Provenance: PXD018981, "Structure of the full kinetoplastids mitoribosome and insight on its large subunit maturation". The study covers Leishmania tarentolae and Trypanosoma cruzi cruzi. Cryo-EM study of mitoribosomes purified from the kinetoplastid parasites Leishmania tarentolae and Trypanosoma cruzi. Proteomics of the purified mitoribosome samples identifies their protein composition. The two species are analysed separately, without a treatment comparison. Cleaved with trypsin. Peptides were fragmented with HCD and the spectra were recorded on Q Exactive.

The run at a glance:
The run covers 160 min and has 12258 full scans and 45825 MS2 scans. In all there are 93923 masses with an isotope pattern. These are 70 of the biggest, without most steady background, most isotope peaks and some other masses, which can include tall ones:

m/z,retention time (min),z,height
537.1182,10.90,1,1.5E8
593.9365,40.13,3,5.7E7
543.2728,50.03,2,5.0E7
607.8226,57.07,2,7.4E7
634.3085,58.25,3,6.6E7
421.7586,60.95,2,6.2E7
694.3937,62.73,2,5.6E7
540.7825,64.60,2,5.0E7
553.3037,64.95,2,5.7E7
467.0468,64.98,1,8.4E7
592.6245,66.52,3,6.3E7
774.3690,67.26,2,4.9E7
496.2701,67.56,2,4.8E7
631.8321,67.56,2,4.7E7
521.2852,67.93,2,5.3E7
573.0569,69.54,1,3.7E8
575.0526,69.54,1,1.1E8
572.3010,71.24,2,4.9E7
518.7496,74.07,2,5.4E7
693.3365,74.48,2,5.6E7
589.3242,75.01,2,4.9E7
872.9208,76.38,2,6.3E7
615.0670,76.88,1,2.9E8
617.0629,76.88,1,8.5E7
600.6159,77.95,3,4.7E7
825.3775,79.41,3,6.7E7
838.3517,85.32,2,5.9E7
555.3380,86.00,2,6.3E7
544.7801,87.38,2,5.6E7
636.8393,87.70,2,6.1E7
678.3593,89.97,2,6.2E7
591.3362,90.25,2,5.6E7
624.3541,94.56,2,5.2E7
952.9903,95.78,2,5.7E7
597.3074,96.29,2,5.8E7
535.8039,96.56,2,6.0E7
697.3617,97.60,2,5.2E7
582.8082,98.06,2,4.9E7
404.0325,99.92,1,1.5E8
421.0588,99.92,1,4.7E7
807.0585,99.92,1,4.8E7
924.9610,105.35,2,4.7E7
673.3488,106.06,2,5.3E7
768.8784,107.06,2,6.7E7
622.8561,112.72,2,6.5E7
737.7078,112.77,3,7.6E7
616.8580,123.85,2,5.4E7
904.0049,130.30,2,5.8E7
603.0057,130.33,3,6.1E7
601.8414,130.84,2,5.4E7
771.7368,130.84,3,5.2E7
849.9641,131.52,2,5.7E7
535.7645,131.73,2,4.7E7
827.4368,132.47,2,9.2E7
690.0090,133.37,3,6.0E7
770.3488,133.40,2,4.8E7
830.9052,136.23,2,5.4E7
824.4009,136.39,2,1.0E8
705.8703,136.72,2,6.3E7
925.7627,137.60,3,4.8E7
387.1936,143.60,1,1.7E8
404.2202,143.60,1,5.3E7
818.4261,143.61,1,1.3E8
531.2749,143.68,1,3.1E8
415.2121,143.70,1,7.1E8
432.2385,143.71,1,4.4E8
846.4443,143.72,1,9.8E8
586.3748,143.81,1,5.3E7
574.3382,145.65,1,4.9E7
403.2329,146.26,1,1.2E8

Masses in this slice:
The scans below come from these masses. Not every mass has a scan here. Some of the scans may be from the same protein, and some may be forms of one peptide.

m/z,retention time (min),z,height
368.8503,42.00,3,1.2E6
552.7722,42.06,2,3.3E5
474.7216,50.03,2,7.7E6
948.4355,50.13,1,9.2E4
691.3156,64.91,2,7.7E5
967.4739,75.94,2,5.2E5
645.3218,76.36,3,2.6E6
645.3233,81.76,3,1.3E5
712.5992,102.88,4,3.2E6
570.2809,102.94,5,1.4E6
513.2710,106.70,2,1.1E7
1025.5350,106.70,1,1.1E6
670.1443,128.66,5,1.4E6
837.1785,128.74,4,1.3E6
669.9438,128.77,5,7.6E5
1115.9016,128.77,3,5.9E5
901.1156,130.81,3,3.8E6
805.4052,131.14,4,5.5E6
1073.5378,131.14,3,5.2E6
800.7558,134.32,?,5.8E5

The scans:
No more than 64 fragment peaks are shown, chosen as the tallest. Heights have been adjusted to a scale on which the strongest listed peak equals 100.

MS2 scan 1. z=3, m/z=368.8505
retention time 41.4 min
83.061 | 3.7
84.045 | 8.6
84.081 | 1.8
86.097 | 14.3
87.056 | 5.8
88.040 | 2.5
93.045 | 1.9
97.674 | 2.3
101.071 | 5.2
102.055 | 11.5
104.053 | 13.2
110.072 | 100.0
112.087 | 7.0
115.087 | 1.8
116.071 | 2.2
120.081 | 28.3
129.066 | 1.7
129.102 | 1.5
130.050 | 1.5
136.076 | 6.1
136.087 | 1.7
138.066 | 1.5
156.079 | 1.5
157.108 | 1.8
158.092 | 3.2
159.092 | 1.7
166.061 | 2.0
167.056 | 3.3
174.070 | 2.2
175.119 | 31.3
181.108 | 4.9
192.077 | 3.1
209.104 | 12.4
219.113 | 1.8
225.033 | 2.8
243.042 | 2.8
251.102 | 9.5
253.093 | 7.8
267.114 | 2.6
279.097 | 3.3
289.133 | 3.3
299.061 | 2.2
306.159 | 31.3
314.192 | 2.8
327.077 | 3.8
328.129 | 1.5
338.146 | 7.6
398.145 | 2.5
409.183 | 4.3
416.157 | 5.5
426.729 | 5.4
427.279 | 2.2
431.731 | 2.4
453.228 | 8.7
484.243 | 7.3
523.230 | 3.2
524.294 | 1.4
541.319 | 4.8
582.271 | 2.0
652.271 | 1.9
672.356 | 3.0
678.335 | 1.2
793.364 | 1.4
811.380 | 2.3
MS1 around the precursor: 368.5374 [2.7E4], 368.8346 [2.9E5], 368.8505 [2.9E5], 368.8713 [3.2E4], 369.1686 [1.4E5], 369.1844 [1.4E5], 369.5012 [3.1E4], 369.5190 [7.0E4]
Fragment matches: 175.119: y1 +R, 426.729: y6(2+), 484.243: y7(2+) +D, 253.093: b2 +HD, 416.157: b3 +Y, 157.108: y1-H2O, 158.092: y1-NH3, 314.192: y2-NH3, 427.279: y3-NH3, 541.319: y4-NH3, 672.356: y5-NH3, 398.145: b3-H2O, 251.102: DY-CO internal, 279.097: DY internal, 86.097: immonium L/I, 87.056: immonium N, 88.040: immonium D, 104.053: immonium M, 110.072: immonium H, 112.087: immonium R-NH3, 136.076: immonium Y
Assignment: HDYMNIRR
Conf.: almost certain, 99%
From: Uncharacterized protein (LtaPh_1015100, A0A640KAA9)
Another precursor seems to contribute: AHEANEFMR, 3+, precursor 368.83. Ions: 209.104: b2, 306.159: y2, 338.146: b3, 409.183: b4, 453.228: y3, 523.230: b5, 582.271: y4, 652.271: b6

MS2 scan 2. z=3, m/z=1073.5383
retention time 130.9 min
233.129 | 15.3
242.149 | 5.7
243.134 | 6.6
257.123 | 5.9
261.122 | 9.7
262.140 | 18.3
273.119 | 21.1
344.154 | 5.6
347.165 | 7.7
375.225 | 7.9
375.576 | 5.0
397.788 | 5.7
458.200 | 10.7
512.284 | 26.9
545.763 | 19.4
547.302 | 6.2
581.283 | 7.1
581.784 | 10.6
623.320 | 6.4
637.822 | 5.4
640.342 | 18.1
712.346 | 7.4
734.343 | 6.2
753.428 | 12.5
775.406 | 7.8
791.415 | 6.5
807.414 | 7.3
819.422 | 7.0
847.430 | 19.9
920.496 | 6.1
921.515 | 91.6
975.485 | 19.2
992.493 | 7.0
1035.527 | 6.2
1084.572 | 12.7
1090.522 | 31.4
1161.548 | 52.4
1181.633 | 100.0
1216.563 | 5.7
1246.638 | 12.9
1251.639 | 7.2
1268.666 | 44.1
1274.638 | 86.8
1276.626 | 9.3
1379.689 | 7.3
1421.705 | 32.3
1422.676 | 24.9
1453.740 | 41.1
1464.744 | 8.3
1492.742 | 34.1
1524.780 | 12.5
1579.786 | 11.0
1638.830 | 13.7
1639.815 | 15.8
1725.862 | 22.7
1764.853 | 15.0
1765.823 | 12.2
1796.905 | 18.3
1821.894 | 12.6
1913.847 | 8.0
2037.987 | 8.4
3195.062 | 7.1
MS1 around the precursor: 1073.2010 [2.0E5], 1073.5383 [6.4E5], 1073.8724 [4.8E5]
Fragment matches: 262.140: y2 +DK, 375.225: y3 +I, 512.284: y4 +H, 640.342: y5 +Q, 753.428: y6 +L, 921.515: y8 +PA, 1084.572: y9 +Y, 1181.633: y10 +P, 1268.666: y11 +S, 1453.740: y13 +GQ, 1524.780: y14 +A, 791.415: y15(2+) +G, 1638.830: y16 +G, 1725.862: y17 +S, 1796.905: y18 +A, 734.343: b6, 847.430: b7 +I, 975.485: b8 +Q, 1090.522: b9 +D, 545.763: b9(2+), 1161.548: b10 +A, 581.283: b10(2+), 1274.638: b11 +L, 637.822: b11(2+), 1421.705: b12 +F, 1492.742: b13 +A, 1579.786: b14 +S, 1764.853: b17 +GGA, 1821.894: b18 +G, 623.320: y5-NH3, 1251.639: y11-NH3, 1379.689: y12-NH3, 1246.638: a11, 1464.744: a13, 233.129: PY-CO internal, 242.149: IQ internal, 257.123: AGQ internal, 261.122: PY internal, 273.119: GQS internal, 344.154: AGQS internal, 547.302: PALQH internal, 581.784: b10(2+) 13C
Assignment: VFDRESIQDALFASGGAGQSPYPALQHIDK isolated at M+1
Conf.: almost certain, 99%
From: Uncharacterized protein (LtaPh_1015100, A0A640KAA9)

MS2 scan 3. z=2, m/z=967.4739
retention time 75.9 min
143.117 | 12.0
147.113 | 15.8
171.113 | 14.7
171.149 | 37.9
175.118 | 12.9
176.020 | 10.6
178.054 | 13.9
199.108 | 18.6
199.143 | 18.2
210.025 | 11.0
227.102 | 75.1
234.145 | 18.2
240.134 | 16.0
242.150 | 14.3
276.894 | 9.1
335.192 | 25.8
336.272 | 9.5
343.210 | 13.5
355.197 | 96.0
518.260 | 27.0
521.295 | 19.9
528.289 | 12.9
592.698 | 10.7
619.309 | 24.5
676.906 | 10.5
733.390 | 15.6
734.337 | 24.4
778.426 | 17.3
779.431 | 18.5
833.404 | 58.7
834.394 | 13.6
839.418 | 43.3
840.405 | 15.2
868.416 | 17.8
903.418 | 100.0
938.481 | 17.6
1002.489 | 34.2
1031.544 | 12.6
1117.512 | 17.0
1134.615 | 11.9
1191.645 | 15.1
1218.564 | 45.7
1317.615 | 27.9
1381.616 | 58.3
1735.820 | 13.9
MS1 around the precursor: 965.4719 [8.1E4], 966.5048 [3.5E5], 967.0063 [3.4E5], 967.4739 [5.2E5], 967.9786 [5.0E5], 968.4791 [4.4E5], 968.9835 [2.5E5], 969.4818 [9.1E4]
Fragment matches: 175.118: y1 +R, 343.210: y3 +PA, 528.289: y5 +AN, 903.418: y8 +PMM[Oxidation], 1002.489: y9 +V, 1117.512: y10 +D, 1218.564: y11 +T, 1381.616: y12 +Y, 1735.820: y15 +PEK, 868.416: y15(2+), 199.143: b2 +VV, 1031.544: b9, 839.418: y8-CH4SO, 171.149: a2, 355.197: PEK internal, 518.260: PEKY internal, 619.309: PEKYT internal, 734.337: PEKYTD internal
Assignment: VVPEKYTDVPMM[Oxidation]ANPAR
Conf.: about even, 50%
Alternatives: VVPEKYTDVPM[Oxidation]MANPAR (about even, 40%)
From: Uncharacterized protein (LtaPh_1015100, A0A640KAA9)

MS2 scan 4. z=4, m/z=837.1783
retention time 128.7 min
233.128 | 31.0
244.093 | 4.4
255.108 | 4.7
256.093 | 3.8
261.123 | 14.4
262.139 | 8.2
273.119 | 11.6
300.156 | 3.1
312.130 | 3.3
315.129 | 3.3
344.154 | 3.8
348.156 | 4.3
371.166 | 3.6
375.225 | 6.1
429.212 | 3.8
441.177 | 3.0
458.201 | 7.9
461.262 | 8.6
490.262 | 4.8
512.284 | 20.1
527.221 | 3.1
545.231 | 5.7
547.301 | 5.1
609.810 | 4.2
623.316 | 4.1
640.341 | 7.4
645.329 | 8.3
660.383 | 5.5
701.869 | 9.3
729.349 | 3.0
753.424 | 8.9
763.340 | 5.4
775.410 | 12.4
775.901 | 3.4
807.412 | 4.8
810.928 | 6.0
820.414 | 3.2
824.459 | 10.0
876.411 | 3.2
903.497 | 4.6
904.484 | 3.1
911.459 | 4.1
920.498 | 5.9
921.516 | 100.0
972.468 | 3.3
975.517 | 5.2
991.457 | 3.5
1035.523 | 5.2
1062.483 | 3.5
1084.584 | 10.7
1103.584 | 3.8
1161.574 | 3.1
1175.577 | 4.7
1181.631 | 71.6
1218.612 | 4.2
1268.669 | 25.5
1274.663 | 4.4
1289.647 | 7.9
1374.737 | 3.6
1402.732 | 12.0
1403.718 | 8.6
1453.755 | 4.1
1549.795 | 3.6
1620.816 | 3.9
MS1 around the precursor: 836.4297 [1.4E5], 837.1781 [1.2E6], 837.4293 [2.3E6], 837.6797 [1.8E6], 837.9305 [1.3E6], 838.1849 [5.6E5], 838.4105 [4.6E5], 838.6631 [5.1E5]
Fragment matches: 262.139: y2 +DK, 375.225: y3 +I, 512.284: y4 +H, 640.341: y5 +Q, 753.424: y6 +L, 824.459: y7 +A, 921.516: y8 +P, 461.262: y8(2+), 1084.584: y9 +Y, 1181.631: y10 +P, 1268.669: y11 +S, 1453.755: y13 +GQ, 490.262: b4, 775.410: b6 +RE, 975.517: b8 +SI, 1103.584: b9 +Q, 1218.612: b10 +D, 609.810: b10(2+), 1289.647: b11 +A, 645.329: b11(2+), 1402.732: b12 +L, 701.869: b12(2+), 1549.795: b13 +F, 1620.816: b14 +A, 810.928: b14(2+), 911.459: b17(2+) +SGG, 623.316: y5-NH3, 903.497: y8-H2O, 904.484: y8-NH3, 1374.737: a12, 233.128: PY-CO internal, 244.093: QD internal, 255.108: GQS-H2O internal, 261.123: PY internal, 273.119: GQS internal, 300.156: DAL internal, 315.129: QDA internal, 344.154: AGQS internal, 348.156: SPY internal, 429.212: PYPA internal, 547.301: PALQH internal, 660.383: PALQHI internal
Assignment: KVFDRESIQDALFASGGAGQSPYPALQHIDK
Conf.: almost certain, 99%
From: Uncharacterized protein (LtaPh_1015100, A0A640KAA9)

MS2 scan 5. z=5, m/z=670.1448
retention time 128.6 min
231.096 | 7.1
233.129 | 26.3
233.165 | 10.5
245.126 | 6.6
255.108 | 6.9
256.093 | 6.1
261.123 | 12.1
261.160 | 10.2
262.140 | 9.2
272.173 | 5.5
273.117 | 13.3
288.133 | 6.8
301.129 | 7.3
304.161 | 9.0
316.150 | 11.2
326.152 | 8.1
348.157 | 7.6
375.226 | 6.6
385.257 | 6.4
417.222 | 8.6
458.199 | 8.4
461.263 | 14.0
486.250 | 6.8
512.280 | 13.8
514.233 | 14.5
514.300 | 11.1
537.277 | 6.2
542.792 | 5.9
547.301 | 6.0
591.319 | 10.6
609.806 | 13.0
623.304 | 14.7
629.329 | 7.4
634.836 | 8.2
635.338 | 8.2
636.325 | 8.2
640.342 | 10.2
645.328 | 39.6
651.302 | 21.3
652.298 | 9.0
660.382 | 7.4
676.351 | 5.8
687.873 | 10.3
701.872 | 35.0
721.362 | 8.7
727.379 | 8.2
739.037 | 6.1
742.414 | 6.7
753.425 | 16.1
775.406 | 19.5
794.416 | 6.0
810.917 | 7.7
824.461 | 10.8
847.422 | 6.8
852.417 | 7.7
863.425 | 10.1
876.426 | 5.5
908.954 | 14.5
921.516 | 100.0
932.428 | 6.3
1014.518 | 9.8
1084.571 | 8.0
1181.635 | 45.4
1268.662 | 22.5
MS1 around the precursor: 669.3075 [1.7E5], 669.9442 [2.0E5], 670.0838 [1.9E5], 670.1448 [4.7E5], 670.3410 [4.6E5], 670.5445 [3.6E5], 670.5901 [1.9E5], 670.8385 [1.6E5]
Fragment matches: 262.140: y2 +DK, 375.226: y3 +I, 512.280: y4 +H, 640.342: y5 +Q, 753.425: y6 +L, 824.461: y7 +A, 921.516: y8 +P, 461.263: y8(2+), 1084.571: y9 +Y, 542.792: y9(2+), 1181.635: y10 +P, 591.319: y10(2+), 1268.662: y11 +S, 634.836: y11(2+), 727.379: y13(2+) +GQ, 863.425: y17(2+), 775.406: b6, 609.806: b10(2+), 645.328: b11(2+) +A, 701.872: b12(2+) +L, 810.917: b14(2+) +FA, 623.304: y5-NH3, 629.329: b5-NH3, 636.325: b11-H2O(2+), 233.129: PY-CO internal, 233.165: LF-CO internal, 255.108: GQS-H2O internal, 261.123: PY internal, 261.160: LF internal, 273.117: GQS internal, 348.157: SPY internal, 547.301: PALQH internal, 660.382: PALQHI internal, 635.338: y11(2+) 13C
Assignment: KVFDRESIQDALFASGGAGQSPYPALQHIDK isolated at M+1
Conf.: almost certain, 99%
From: Uncharacterized protein (LtaPh_1015100, A0A640KAA9)

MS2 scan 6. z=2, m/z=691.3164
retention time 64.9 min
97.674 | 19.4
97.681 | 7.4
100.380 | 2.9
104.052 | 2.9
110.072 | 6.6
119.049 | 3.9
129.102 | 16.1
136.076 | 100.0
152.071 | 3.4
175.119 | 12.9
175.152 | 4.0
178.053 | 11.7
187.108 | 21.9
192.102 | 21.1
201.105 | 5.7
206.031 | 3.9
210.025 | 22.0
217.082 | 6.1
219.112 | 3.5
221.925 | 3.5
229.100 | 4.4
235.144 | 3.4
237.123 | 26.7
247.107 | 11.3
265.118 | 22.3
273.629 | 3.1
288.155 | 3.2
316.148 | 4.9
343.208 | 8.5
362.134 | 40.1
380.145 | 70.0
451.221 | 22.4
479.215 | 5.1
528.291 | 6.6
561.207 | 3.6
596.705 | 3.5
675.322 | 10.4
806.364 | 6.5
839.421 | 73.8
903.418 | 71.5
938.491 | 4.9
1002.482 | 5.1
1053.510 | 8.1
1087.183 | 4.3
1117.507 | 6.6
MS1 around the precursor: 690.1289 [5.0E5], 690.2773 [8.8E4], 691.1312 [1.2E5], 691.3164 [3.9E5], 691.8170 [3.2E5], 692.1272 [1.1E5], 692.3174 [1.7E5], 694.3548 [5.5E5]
Fragment matches: 175.119: y1 +R, 343.208: y3 +PA, 528.291: y5 +AN, 675.322: y6 +M[Oxidation], 806.364: y7 +M, 903.418: y8 +P, 1002.482: y9 +V, 1117.507: y10 +D, 265.118: b2 +YT, 380.145: b3 +D, 479.215: b4 +V, 839.421: y8-CH4SO, 938.491: y9-CH4SO, 1053.510: y10-CH4SO, 247.107: b2-H2O, 362.134: b3-H2O, 237.123: a2, 451.221: a4, 201.105: PM-CO internal, 217.082: TD internal, 229.100: PM internal, 316.148: TDV internal, 104.052: immonium M, 136.076: immonium Y
Assignment: YTDVPMM[Oxidation]ANPAR
Conf.: almost certain, 98%
From: Uncharacterized protein (LtaPh_1015100, A0A640KAA9)

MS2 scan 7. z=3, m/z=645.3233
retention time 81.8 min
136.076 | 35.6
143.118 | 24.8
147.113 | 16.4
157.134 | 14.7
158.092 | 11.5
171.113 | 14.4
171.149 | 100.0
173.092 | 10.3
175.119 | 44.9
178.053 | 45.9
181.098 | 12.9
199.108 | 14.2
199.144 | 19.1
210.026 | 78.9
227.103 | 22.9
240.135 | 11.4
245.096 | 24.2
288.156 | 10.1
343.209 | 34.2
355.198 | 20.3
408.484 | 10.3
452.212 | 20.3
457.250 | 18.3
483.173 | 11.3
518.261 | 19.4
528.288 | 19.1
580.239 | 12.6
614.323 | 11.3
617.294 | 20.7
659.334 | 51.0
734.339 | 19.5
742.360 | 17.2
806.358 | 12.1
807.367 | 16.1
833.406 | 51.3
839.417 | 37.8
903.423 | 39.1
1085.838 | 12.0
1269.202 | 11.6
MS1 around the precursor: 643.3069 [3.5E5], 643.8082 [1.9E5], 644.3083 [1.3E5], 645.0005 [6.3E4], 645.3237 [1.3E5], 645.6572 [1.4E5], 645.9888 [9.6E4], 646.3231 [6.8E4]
Relative to scan 6, the neutral mass is about 552.33 Da heavier. Shared peaks include that scan's y1, y3, y5, y7 and y8.
Fragment matches: 175.119: y1 +R, 343.209: y3 +PA, 457.250: y4 +N, 528.288: y5 +A, 659.334: y6 +M, 806.358: y7 +M[Oxidation], 903.423: y8 +P, 452.212: y8(2+), 199.144: b2 +VV, 158.092: y1-NH3, 839.417: y8-CH4SO, 171.149: a2, 199.108: PE-CO internal, 227.103: PE internal, 245.096: PM[Oxidation] internal, 355.198: PEK internal, 518.261: PEKY internal, 734.339: PEKYTD internal, 136.076: immonium Y
Assignment: VVPEKYTDVPM[Oxidation]MANPAR
Conf.: highly likely, 90%
Alternatives: VVPEKYTDVPMM[Oxidation]ANPAR (less likely, 10%)
From: Uncharacterized protein (LtaPh_1015100, A0A640KAA9)

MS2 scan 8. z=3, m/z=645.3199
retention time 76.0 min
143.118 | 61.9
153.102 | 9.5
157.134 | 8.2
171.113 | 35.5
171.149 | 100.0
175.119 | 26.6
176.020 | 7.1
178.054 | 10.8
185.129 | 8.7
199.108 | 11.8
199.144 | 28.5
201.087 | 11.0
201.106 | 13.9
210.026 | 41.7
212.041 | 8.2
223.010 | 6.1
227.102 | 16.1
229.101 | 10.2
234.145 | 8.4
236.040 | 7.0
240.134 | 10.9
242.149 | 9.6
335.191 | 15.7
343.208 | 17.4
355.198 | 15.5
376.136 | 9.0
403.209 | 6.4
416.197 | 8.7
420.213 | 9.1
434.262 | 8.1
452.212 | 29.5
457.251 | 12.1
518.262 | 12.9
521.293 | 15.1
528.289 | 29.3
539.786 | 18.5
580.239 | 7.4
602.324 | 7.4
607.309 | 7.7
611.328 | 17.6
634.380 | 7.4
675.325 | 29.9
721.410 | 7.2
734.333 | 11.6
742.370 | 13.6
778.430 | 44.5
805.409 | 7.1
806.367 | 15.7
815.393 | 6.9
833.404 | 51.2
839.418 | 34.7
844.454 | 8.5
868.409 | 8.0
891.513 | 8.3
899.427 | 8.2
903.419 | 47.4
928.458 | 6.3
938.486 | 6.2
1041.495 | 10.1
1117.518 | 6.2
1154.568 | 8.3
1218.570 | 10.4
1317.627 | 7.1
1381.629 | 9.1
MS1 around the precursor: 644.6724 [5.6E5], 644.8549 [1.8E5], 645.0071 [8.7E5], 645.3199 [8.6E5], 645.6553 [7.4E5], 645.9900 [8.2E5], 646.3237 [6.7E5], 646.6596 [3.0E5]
Same precursor as scan 7, but 6 min earlier. A modification may sit on another residue here, which would move the fragments between the two sites. Shared peaks include that scan's b2, y1, y3, y4, y5, y7, y8 and y8(2+).
Fragment matches: 175.119: y1 +R, 343.208: y3 +PA, 457.251: y4 +N, 528.289: y5 +A, 675.325: y6 +M[Oxidation], 806.367: y7 +M, 903.419: y8 +P, 452.212: y8(2+), 1117.518: y10 +DV, 1218.570: y11 +T, 1381.629: y12 +Y, 868.409: y15(2+) +PEK, 199.144: b2 +VV, 611.328: y6-CH4SO, 839.418: y8-CH4SO, 420.213: y8-CH4SO(2+), 938.486: y9-CH4SO, 1154.568: y11-CH4SO, 1317.627: y12-CH4SO, 171.149: a2, 355.198: PEK internal, 376.136: PMM[Oxidation] internal, 518.262: PEKY internal, 734.333: PEKYTD internal
Assignment: VVPEKYTDVPMM[Oxidation]ANPAR
Conf.: almost certain, 98%
From: Uncharacterized protein (LtaPh_1015100, A0A640KAA9)
Another precursor seems to contribute: GLAENEKNANIGSLSVTSK, 3+, precursor 644.67. Ions: 171.113: b2, 234.145: y2, 242.149: b3, 335.191: y3, 434.262: y4, 521.293: y5, 634.380: y6, 721.410: y7, 742.370: b7, 778.430: y8, 891.513: y9, 1041.495: b10

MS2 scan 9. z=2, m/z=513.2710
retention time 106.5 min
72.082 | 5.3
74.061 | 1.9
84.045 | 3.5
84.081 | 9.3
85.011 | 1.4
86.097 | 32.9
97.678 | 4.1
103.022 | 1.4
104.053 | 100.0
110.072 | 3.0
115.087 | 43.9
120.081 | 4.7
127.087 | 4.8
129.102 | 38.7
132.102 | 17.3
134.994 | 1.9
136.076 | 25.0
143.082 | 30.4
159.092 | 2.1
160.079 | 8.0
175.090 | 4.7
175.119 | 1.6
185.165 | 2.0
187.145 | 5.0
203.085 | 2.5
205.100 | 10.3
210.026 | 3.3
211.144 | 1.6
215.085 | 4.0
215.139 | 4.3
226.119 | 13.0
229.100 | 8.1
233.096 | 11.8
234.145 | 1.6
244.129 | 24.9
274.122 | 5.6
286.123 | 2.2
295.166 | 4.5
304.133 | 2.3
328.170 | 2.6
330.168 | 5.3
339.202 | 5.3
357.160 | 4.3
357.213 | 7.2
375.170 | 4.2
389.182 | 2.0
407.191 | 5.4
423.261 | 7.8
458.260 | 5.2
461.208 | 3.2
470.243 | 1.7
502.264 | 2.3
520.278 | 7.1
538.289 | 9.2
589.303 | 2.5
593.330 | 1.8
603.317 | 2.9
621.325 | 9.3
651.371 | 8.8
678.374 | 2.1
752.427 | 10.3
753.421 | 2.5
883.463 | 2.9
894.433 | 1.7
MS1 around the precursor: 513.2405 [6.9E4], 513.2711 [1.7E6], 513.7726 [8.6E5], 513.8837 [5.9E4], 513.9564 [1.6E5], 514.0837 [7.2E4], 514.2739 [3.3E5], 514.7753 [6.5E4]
Fragment matches: 132.102: y1 +L, 295.166: y2 +Y, 423.261: y3 +K, 538.289: y4 +D, 651.371: y5 +L, 752.427: y6 +T, 883.463: y7 +M, 143.082: b2 +AA, 274.122: b3 +M, 375.170: b4 +T, 894.433: b8, 520.278: y4-H2O, 357.160: b4-H2O, 470.243: b5-H2O, 115.087: a2, 175.090: AM-CO internal, 187.145: TL-CO internal, 203.085: AM internal, 205.100: MT-CO internal, 215.085: MT-H2O internal, 215.139: TL internal, 233.096: MT internal, 244.129: DK internal, 286.123: AMT-H2O internal, 304.133: AMT internal, 330.168: TLD internal, 357.213: LDK internal, 407.191: DKY internal, 458.260: TLDK internal, 461.208: MTLD internal, 74.061: immonium T, 84.081: immonium K-NH3, 86.097: immonium L/I, 104.053: immonium M, 136.076: immonium Y
Assignment: AAMTLDKYL
Conf.: almost certain, 99%
From: Uncharacterized protein (LtaPh_1015100, A0A640KAA9)

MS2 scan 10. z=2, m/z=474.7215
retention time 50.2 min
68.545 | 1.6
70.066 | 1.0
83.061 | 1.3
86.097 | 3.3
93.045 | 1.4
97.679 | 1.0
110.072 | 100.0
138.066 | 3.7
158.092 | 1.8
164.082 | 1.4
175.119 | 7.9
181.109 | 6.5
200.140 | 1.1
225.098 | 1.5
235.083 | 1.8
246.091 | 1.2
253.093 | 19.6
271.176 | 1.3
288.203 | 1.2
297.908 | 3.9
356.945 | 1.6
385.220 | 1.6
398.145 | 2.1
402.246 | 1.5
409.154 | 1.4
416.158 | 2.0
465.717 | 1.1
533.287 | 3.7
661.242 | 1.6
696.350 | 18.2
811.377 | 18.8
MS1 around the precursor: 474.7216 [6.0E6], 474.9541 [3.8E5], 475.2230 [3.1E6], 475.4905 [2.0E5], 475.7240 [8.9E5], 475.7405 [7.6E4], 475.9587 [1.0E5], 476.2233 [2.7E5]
Against scan 1, this peptide measures about 156.10 Da lighter. The peaks in common include that scan's b2, b3 and y1.
Fragment matches: 175.119: y1 +R, 288.203: y2 +I, 402.246: y3 +N, 533.287: y4 +M, 696.350: y5 +Y, 811.377: y6 +D, 253.093: b2 +HD, 416.158: b3 +Y, 661.242: b5 +MN, 158.092: y1-NH3, 271.176: y2-NH3, 385.220: y3-NH3, 235.083: b2-H2O, 398.145: b3-H2O, 225.098: a2, 465.717: precursor-H2O(2+), 246.091: MN internal, 409.154: YMN internal, 86.097: immonium L/I, 110.072: immonium H
Assignment: HDYMNIR
Conf.: almost certain, 99%
From: Uncharacterized protein (LtaPh_1015100, A0A640KAA9)

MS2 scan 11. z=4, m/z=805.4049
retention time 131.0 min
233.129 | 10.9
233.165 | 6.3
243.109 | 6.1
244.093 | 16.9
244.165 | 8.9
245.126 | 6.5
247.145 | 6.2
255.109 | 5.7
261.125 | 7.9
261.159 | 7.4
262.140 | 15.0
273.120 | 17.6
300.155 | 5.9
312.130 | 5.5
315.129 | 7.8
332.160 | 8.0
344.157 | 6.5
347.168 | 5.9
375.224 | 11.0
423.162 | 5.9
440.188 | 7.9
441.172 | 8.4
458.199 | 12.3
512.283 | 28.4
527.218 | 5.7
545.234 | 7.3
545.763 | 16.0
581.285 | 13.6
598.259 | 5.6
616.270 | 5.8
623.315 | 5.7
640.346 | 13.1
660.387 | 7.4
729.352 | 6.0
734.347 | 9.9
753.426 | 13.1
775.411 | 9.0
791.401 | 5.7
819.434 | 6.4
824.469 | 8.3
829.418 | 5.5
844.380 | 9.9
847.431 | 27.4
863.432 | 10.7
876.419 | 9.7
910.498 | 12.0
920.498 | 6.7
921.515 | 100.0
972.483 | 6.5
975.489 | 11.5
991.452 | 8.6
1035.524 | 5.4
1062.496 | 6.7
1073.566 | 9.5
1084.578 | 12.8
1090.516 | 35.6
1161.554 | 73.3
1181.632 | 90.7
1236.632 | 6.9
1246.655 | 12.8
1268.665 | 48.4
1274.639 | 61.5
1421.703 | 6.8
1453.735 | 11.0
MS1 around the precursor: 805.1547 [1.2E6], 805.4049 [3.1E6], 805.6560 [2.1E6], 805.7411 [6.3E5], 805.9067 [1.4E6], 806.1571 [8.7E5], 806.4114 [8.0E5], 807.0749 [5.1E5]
Fragment matches: 262.140: y2 +DK, 375.224: y3 +I, 512.283: y4 +H, 640.346: y5 +Q, 753.426: y6 +L, 824.469: y7 +A, 921.515: y8 +P, 1084.578: y9 +Y, 1181.632: y10 +P, 1268.665: y11 +S, 1453.735: y13 +GQ, 791.401: y15(2+) +GA, 863.432: y17(2+) +SG, 972.483: y19(2+) +FA, 247.145: b2 +VF, 734.347: b6, 847.431: b7 +I, 975.489: b8 +Q, 1090.516: b9 +D, 545.763: b9(2+), 1161.554: b10 +A, 581.285: b10(2+), 1274.639: b11 +L, 1421.703: b12 +F, 623.315: y5-NH3, 344.157: b3-H2O, 829.418: b7-H2O, 819.434: a7, 233.129: PY-CO internal, 233.165: LF-CO internal, 243.109: GGAG internal, 244.093: QD internal, 255.109: GQS-H2O internal, 261.125: PY internal, 261.159: LF internal, 273.120: GQS internal, 300.155: DAL internal, 315.129: QDA internal, 332.160: YPA internal, 660.387: PALQHI internal
Assignment: VFDRESIQDALFASGGAGQSPYPALQHIDK isolated at M+1
Conf.: almost certain, 99%
From: Uncharacterized protein (LtaPh_1015100, A0A640KAA9)

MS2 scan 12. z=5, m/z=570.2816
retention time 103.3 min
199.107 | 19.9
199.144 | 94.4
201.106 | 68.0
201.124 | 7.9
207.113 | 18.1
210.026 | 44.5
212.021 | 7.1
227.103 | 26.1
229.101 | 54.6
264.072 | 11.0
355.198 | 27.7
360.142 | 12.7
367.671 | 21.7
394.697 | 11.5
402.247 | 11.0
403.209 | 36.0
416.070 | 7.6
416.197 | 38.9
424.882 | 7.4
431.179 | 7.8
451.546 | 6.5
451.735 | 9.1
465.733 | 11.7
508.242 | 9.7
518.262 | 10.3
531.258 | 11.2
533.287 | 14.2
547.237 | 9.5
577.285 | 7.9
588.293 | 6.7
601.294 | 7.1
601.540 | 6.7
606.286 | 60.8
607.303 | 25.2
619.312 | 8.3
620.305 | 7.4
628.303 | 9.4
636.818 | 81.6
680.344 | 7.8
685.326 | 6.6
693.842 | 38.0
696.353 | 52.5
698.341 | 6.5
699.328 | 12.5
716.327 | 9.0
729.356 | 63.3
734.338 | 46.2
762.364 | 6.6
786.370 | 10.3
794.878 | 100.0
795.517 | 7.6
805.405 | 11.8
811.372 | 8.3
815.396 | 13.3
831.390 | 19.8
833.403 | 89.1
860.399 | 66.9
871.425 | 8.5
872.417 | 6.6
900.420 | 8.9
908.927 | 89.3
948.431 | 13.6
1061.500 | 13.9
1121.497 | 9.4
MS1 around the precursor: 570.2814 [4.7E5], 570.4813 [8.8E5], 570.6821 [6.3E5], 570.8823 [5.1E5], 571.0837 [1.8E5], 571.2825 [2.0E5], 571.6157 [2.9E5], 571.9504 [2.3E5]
Relative to scan 10, this peptide measures about 1898.94 Da heavier. The peaks in common include that scan's y3, y4, y5 and y6.
Fragment matches: 402.247: y3 +NIR, 533.287: y4 +M, 696.353: y5 +Y, 811.372: y6 +D, 948.431: y7 +H, 588.293: y9(2+) +AR, 636.818: y10(2+) +P, 424.882: y10(3+), 693.842: y11(2+) +N, 729.356: y12(2+) +A, 794.878: y13(2+) +M, 860.399: y14(2+) +M, 908.927: y15(2+) +P, 606.286: y15(3+), 199.144: b2 +VV, 628.303: y10-NH3(2+), 685.326: y11-NH3(2+), 786.370: y13-NH3(2+), 900.420: y15-NH3(2+), 199.107: PE-CO internal, 201.106: PM-CO internal, 227.103: PE internal, 229.101: PM internal, 355.198: PEK internal, 360.142: PMM internal, 431.179: PMMA internal, 508.242: KYTD internal, 518.262: PEKY internal, 577.285: PARHD internal, 619.312: PEKYT internal, 734.338: PEKYTD internal
Assignment: VVPEKYTDVPMMANPARHDYMNIR
Conf.: almost certain, 99%
From: Uncharacterized protein (LtaPh_1015100, A0A640KAA9)

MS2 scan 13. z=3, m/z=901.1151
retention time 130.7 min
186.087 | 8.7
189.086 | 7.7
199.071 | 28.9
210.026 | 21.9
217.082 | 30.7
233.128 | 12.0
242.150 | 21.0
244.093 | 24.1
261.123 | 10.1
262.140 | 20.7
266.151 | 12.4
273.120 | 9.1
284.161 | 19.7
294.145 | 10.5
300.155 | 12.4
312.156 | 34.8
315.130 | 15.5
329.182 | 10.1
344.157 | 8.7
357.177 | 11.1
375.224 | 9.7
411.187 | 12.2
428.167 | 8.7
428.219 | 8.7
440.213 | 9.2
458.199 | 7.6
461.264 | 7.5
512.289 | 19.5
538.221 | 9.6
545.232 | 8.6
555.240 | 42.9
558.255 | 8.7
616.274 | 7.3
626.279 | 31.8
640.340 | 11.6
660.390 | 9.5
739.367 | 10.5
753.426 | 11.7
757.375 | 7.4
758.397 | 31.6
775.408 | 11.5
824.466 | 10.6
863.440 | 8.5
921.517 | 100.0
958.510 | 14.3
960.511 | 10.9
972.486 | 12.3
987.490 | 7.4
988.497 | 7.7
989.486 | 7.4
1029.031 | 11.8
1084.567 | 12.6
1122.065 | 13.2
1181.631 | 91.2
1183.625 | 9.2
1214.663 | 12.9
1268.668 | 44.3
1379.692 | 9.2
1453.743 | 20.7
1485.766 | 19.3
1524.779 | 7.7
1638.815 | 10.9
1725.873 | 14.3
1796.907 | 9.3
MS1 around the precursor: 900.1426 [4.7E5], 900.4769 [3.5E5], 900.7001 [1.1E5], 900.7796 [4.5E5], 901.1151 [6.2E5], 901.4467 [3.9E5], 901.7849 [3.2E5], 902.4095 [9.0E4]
Fragment matches: 262.140: y2 +DK, 375.224: y3 +I, 512.289: y4 +H, 640.340: y5 +Q, 753.426: y6 +L, 824.466: y7 +A, 921.517: y8 +P, 461.264: y8(2+), 1084.567: y9 +Y, 1181.631: y10 +P, 1268.668: y11 +S, 1453.743: y13 +GQ, 1524.779: y14 +A, 1638.815: y16 +GG, 1725.873: y17 +S, 863.440: y17(2+), 1796.907: y18 +A, 972.486: y19(2+) +F, 1029.031: y20(2+) +L, 1122.065: y22(2+) +DA, 217.082: b2 +ES, 757.375: b7, 1379.692: y12-NH3, 199.071: b2-H2O, 312.156: b3-H2O, 440.213: b4-H2O, 555.240: b5-H2O, 626.279: b6-H2O, 739.367: b7-H2O, 189.086: a2, 186.087: GQ internal, 233.128: PY-CO internal, 242.150: IQ internal, 244.093: QD internal, 261.123: PY internal, 273.120: GQS internal, 300.155: DAL internal, 315.130: QDA internal, 329.182: SIQ internal, 344.157: AGQS internal, 357.177: IQD internal
Assignment: ESIQDALFASGGAGQSPYPALQHIDK isolated at M+1
Conf.: almost certain, 99%
From: Uncharacterized protein (LtaPh_1015100, A0A640KAA9)

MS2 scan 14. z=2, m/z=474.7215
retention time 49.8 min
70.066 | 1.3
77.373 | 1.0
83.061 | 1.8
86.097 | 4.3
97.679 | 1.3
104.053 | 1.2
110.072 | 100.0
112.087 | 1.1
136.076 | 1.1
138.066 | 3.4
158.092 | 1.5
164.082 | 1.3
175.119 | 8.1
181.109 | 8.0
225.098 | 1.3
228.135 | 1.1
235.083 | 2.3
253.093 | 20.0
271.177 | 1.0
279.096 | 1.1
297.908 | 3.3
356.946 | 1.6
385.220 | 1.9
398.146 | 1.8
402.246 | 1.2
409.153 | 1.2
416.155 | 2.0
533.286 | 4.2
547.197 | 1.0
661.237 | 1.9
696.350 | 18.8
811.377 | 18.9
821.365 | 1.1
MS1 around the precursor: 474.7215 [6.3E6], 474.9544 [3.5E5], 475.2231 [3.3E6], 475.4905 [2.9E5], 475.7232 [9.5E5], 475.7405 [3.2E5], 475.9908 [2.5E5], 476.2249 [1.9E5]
Same precursor as scan 10 and at about the same time. The peaks in common include that scan's b2, b3, b5, y1, y3, y4, y5 and y6.
Fragment matches: 175.119: y1 +R, 402.246: y3 +NI, 533.286: y4 +M, 696.350: y5 +Y, 811.377: y6 +D, 253.093: b2 +HD, 416.155: b3 +Y, 547.197: b4 +M, 661.237: b5 +N, 158.092: y1-NH3, 271.177: y2-NH3, 385.220: y3-NH3, 235.083: b2-H2O, 398.146: b3-H2O, 225.098: a2, 228.135: NI internal, 279.096: DY internal, 409.153: YMN internal, 86.097: immonium L/I, 104.053: immonium M, 110.072: immonium H, 112.087: immonium R-NH3, 136.076: immonium Y
Assignment: HDYMNIR
Conf.: almost certain, 99%
From: Uncharacterized protein (LtaPh_1015100, A0A640KAA9)

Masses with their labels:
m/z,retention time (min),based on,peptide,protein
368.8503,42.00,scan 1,HDYMNIRR,Uncharacterized protein (A0A640KAA9)
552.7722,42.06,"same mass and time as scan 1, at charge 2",HDYMNIRR,Uncharacterized protein (A0A640KAA9)
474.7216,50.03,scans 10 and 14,HDYMNIR,Uncharacterized protein (A0A640KAA9)
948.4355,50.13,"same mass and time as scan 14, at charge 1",HDYMNIR,Uncharacterized protein (A0A640KAA9)
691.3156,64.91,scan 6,YTDVPMM[Oxidation]ANPAR,Uncharacterized protein (A0A640KAA9)
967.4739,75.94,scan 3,VVPEKYTDVPMM[Oxidation]ANPAR (site uncertain),Uncharacterized protein (A0A640KAA9)
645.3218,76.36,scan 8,VVPEKYTDVPMM[Oxidation]ANPAR,Uncharacterized protein (A0A640KAA9)
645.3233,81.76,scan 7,VVPEKYTDVPM[Oxidation]MANPAR (site uncertain),Uncharacterized protein (A0A640KAA9)
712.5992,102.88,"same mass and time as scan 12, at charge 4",VVPEKYTDVPMMANPARHDYMNIR,Uncharacterized protein (A0A640KAA9)
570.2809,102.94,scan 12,VVPEKYTDVPMMANPARHDYMNIR,Uncharacterized protein (A0A640KAA9)
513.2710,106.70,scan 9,AAMTLDKYL,Uncharacterized protein (A0A640KAA9)
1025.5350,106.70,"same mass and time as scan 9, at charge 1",AAMTLDKYL,Uncharacterized protein (A0A640KAA9)
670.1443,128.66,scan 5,KVFDRESIQDALFASGGAGQSPYPALQHIDK isolated at M+1,Uncharacterized protein (A0A640KAA9)
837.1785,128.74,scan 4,KVFDRESIQDALFASGGAGQSPYPALQHIDK,Uncharacterized protein (A0A640KAA9)
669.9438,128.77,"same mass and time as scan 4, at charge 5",KVFDRESIQDALFASGGAGQSPYPALQHIDK,Uncharacterized protein (A0A640KAA9)
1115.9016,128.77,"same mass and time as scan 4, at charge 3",KVFDRESIQDALFASGGAGQSPYPALQHIDK,Uncharacterized protein (A0A640KAA9)
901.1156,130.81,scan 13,ESIQDALFASGGAGQSPYPALQHIDK isolated at M+1,Uncharacterized protein (A0A640KAA9)
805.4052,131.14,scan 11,VFDRESIQDALFASGGAGQSPYPALQHIDK isolated at M+1,Uncharacterized protein (A0A640KAA9)
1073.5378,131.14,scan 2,VFDRESIQDALFASGGAGQSPYPALQHIDK isolated at M+1,Uncharacterized protein (A0A640KAA9)
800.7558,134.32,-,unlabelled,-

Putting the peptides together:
- Scans 1, 2, 3, 4, 5, 6, 7, 8, 9, 10, 11, 12, 13 and 14: 9 peptides of Uncharacterized protein (LtaPh_1015100, A0A640KAA9). These scans cover residues 181-245 of its 245 residues.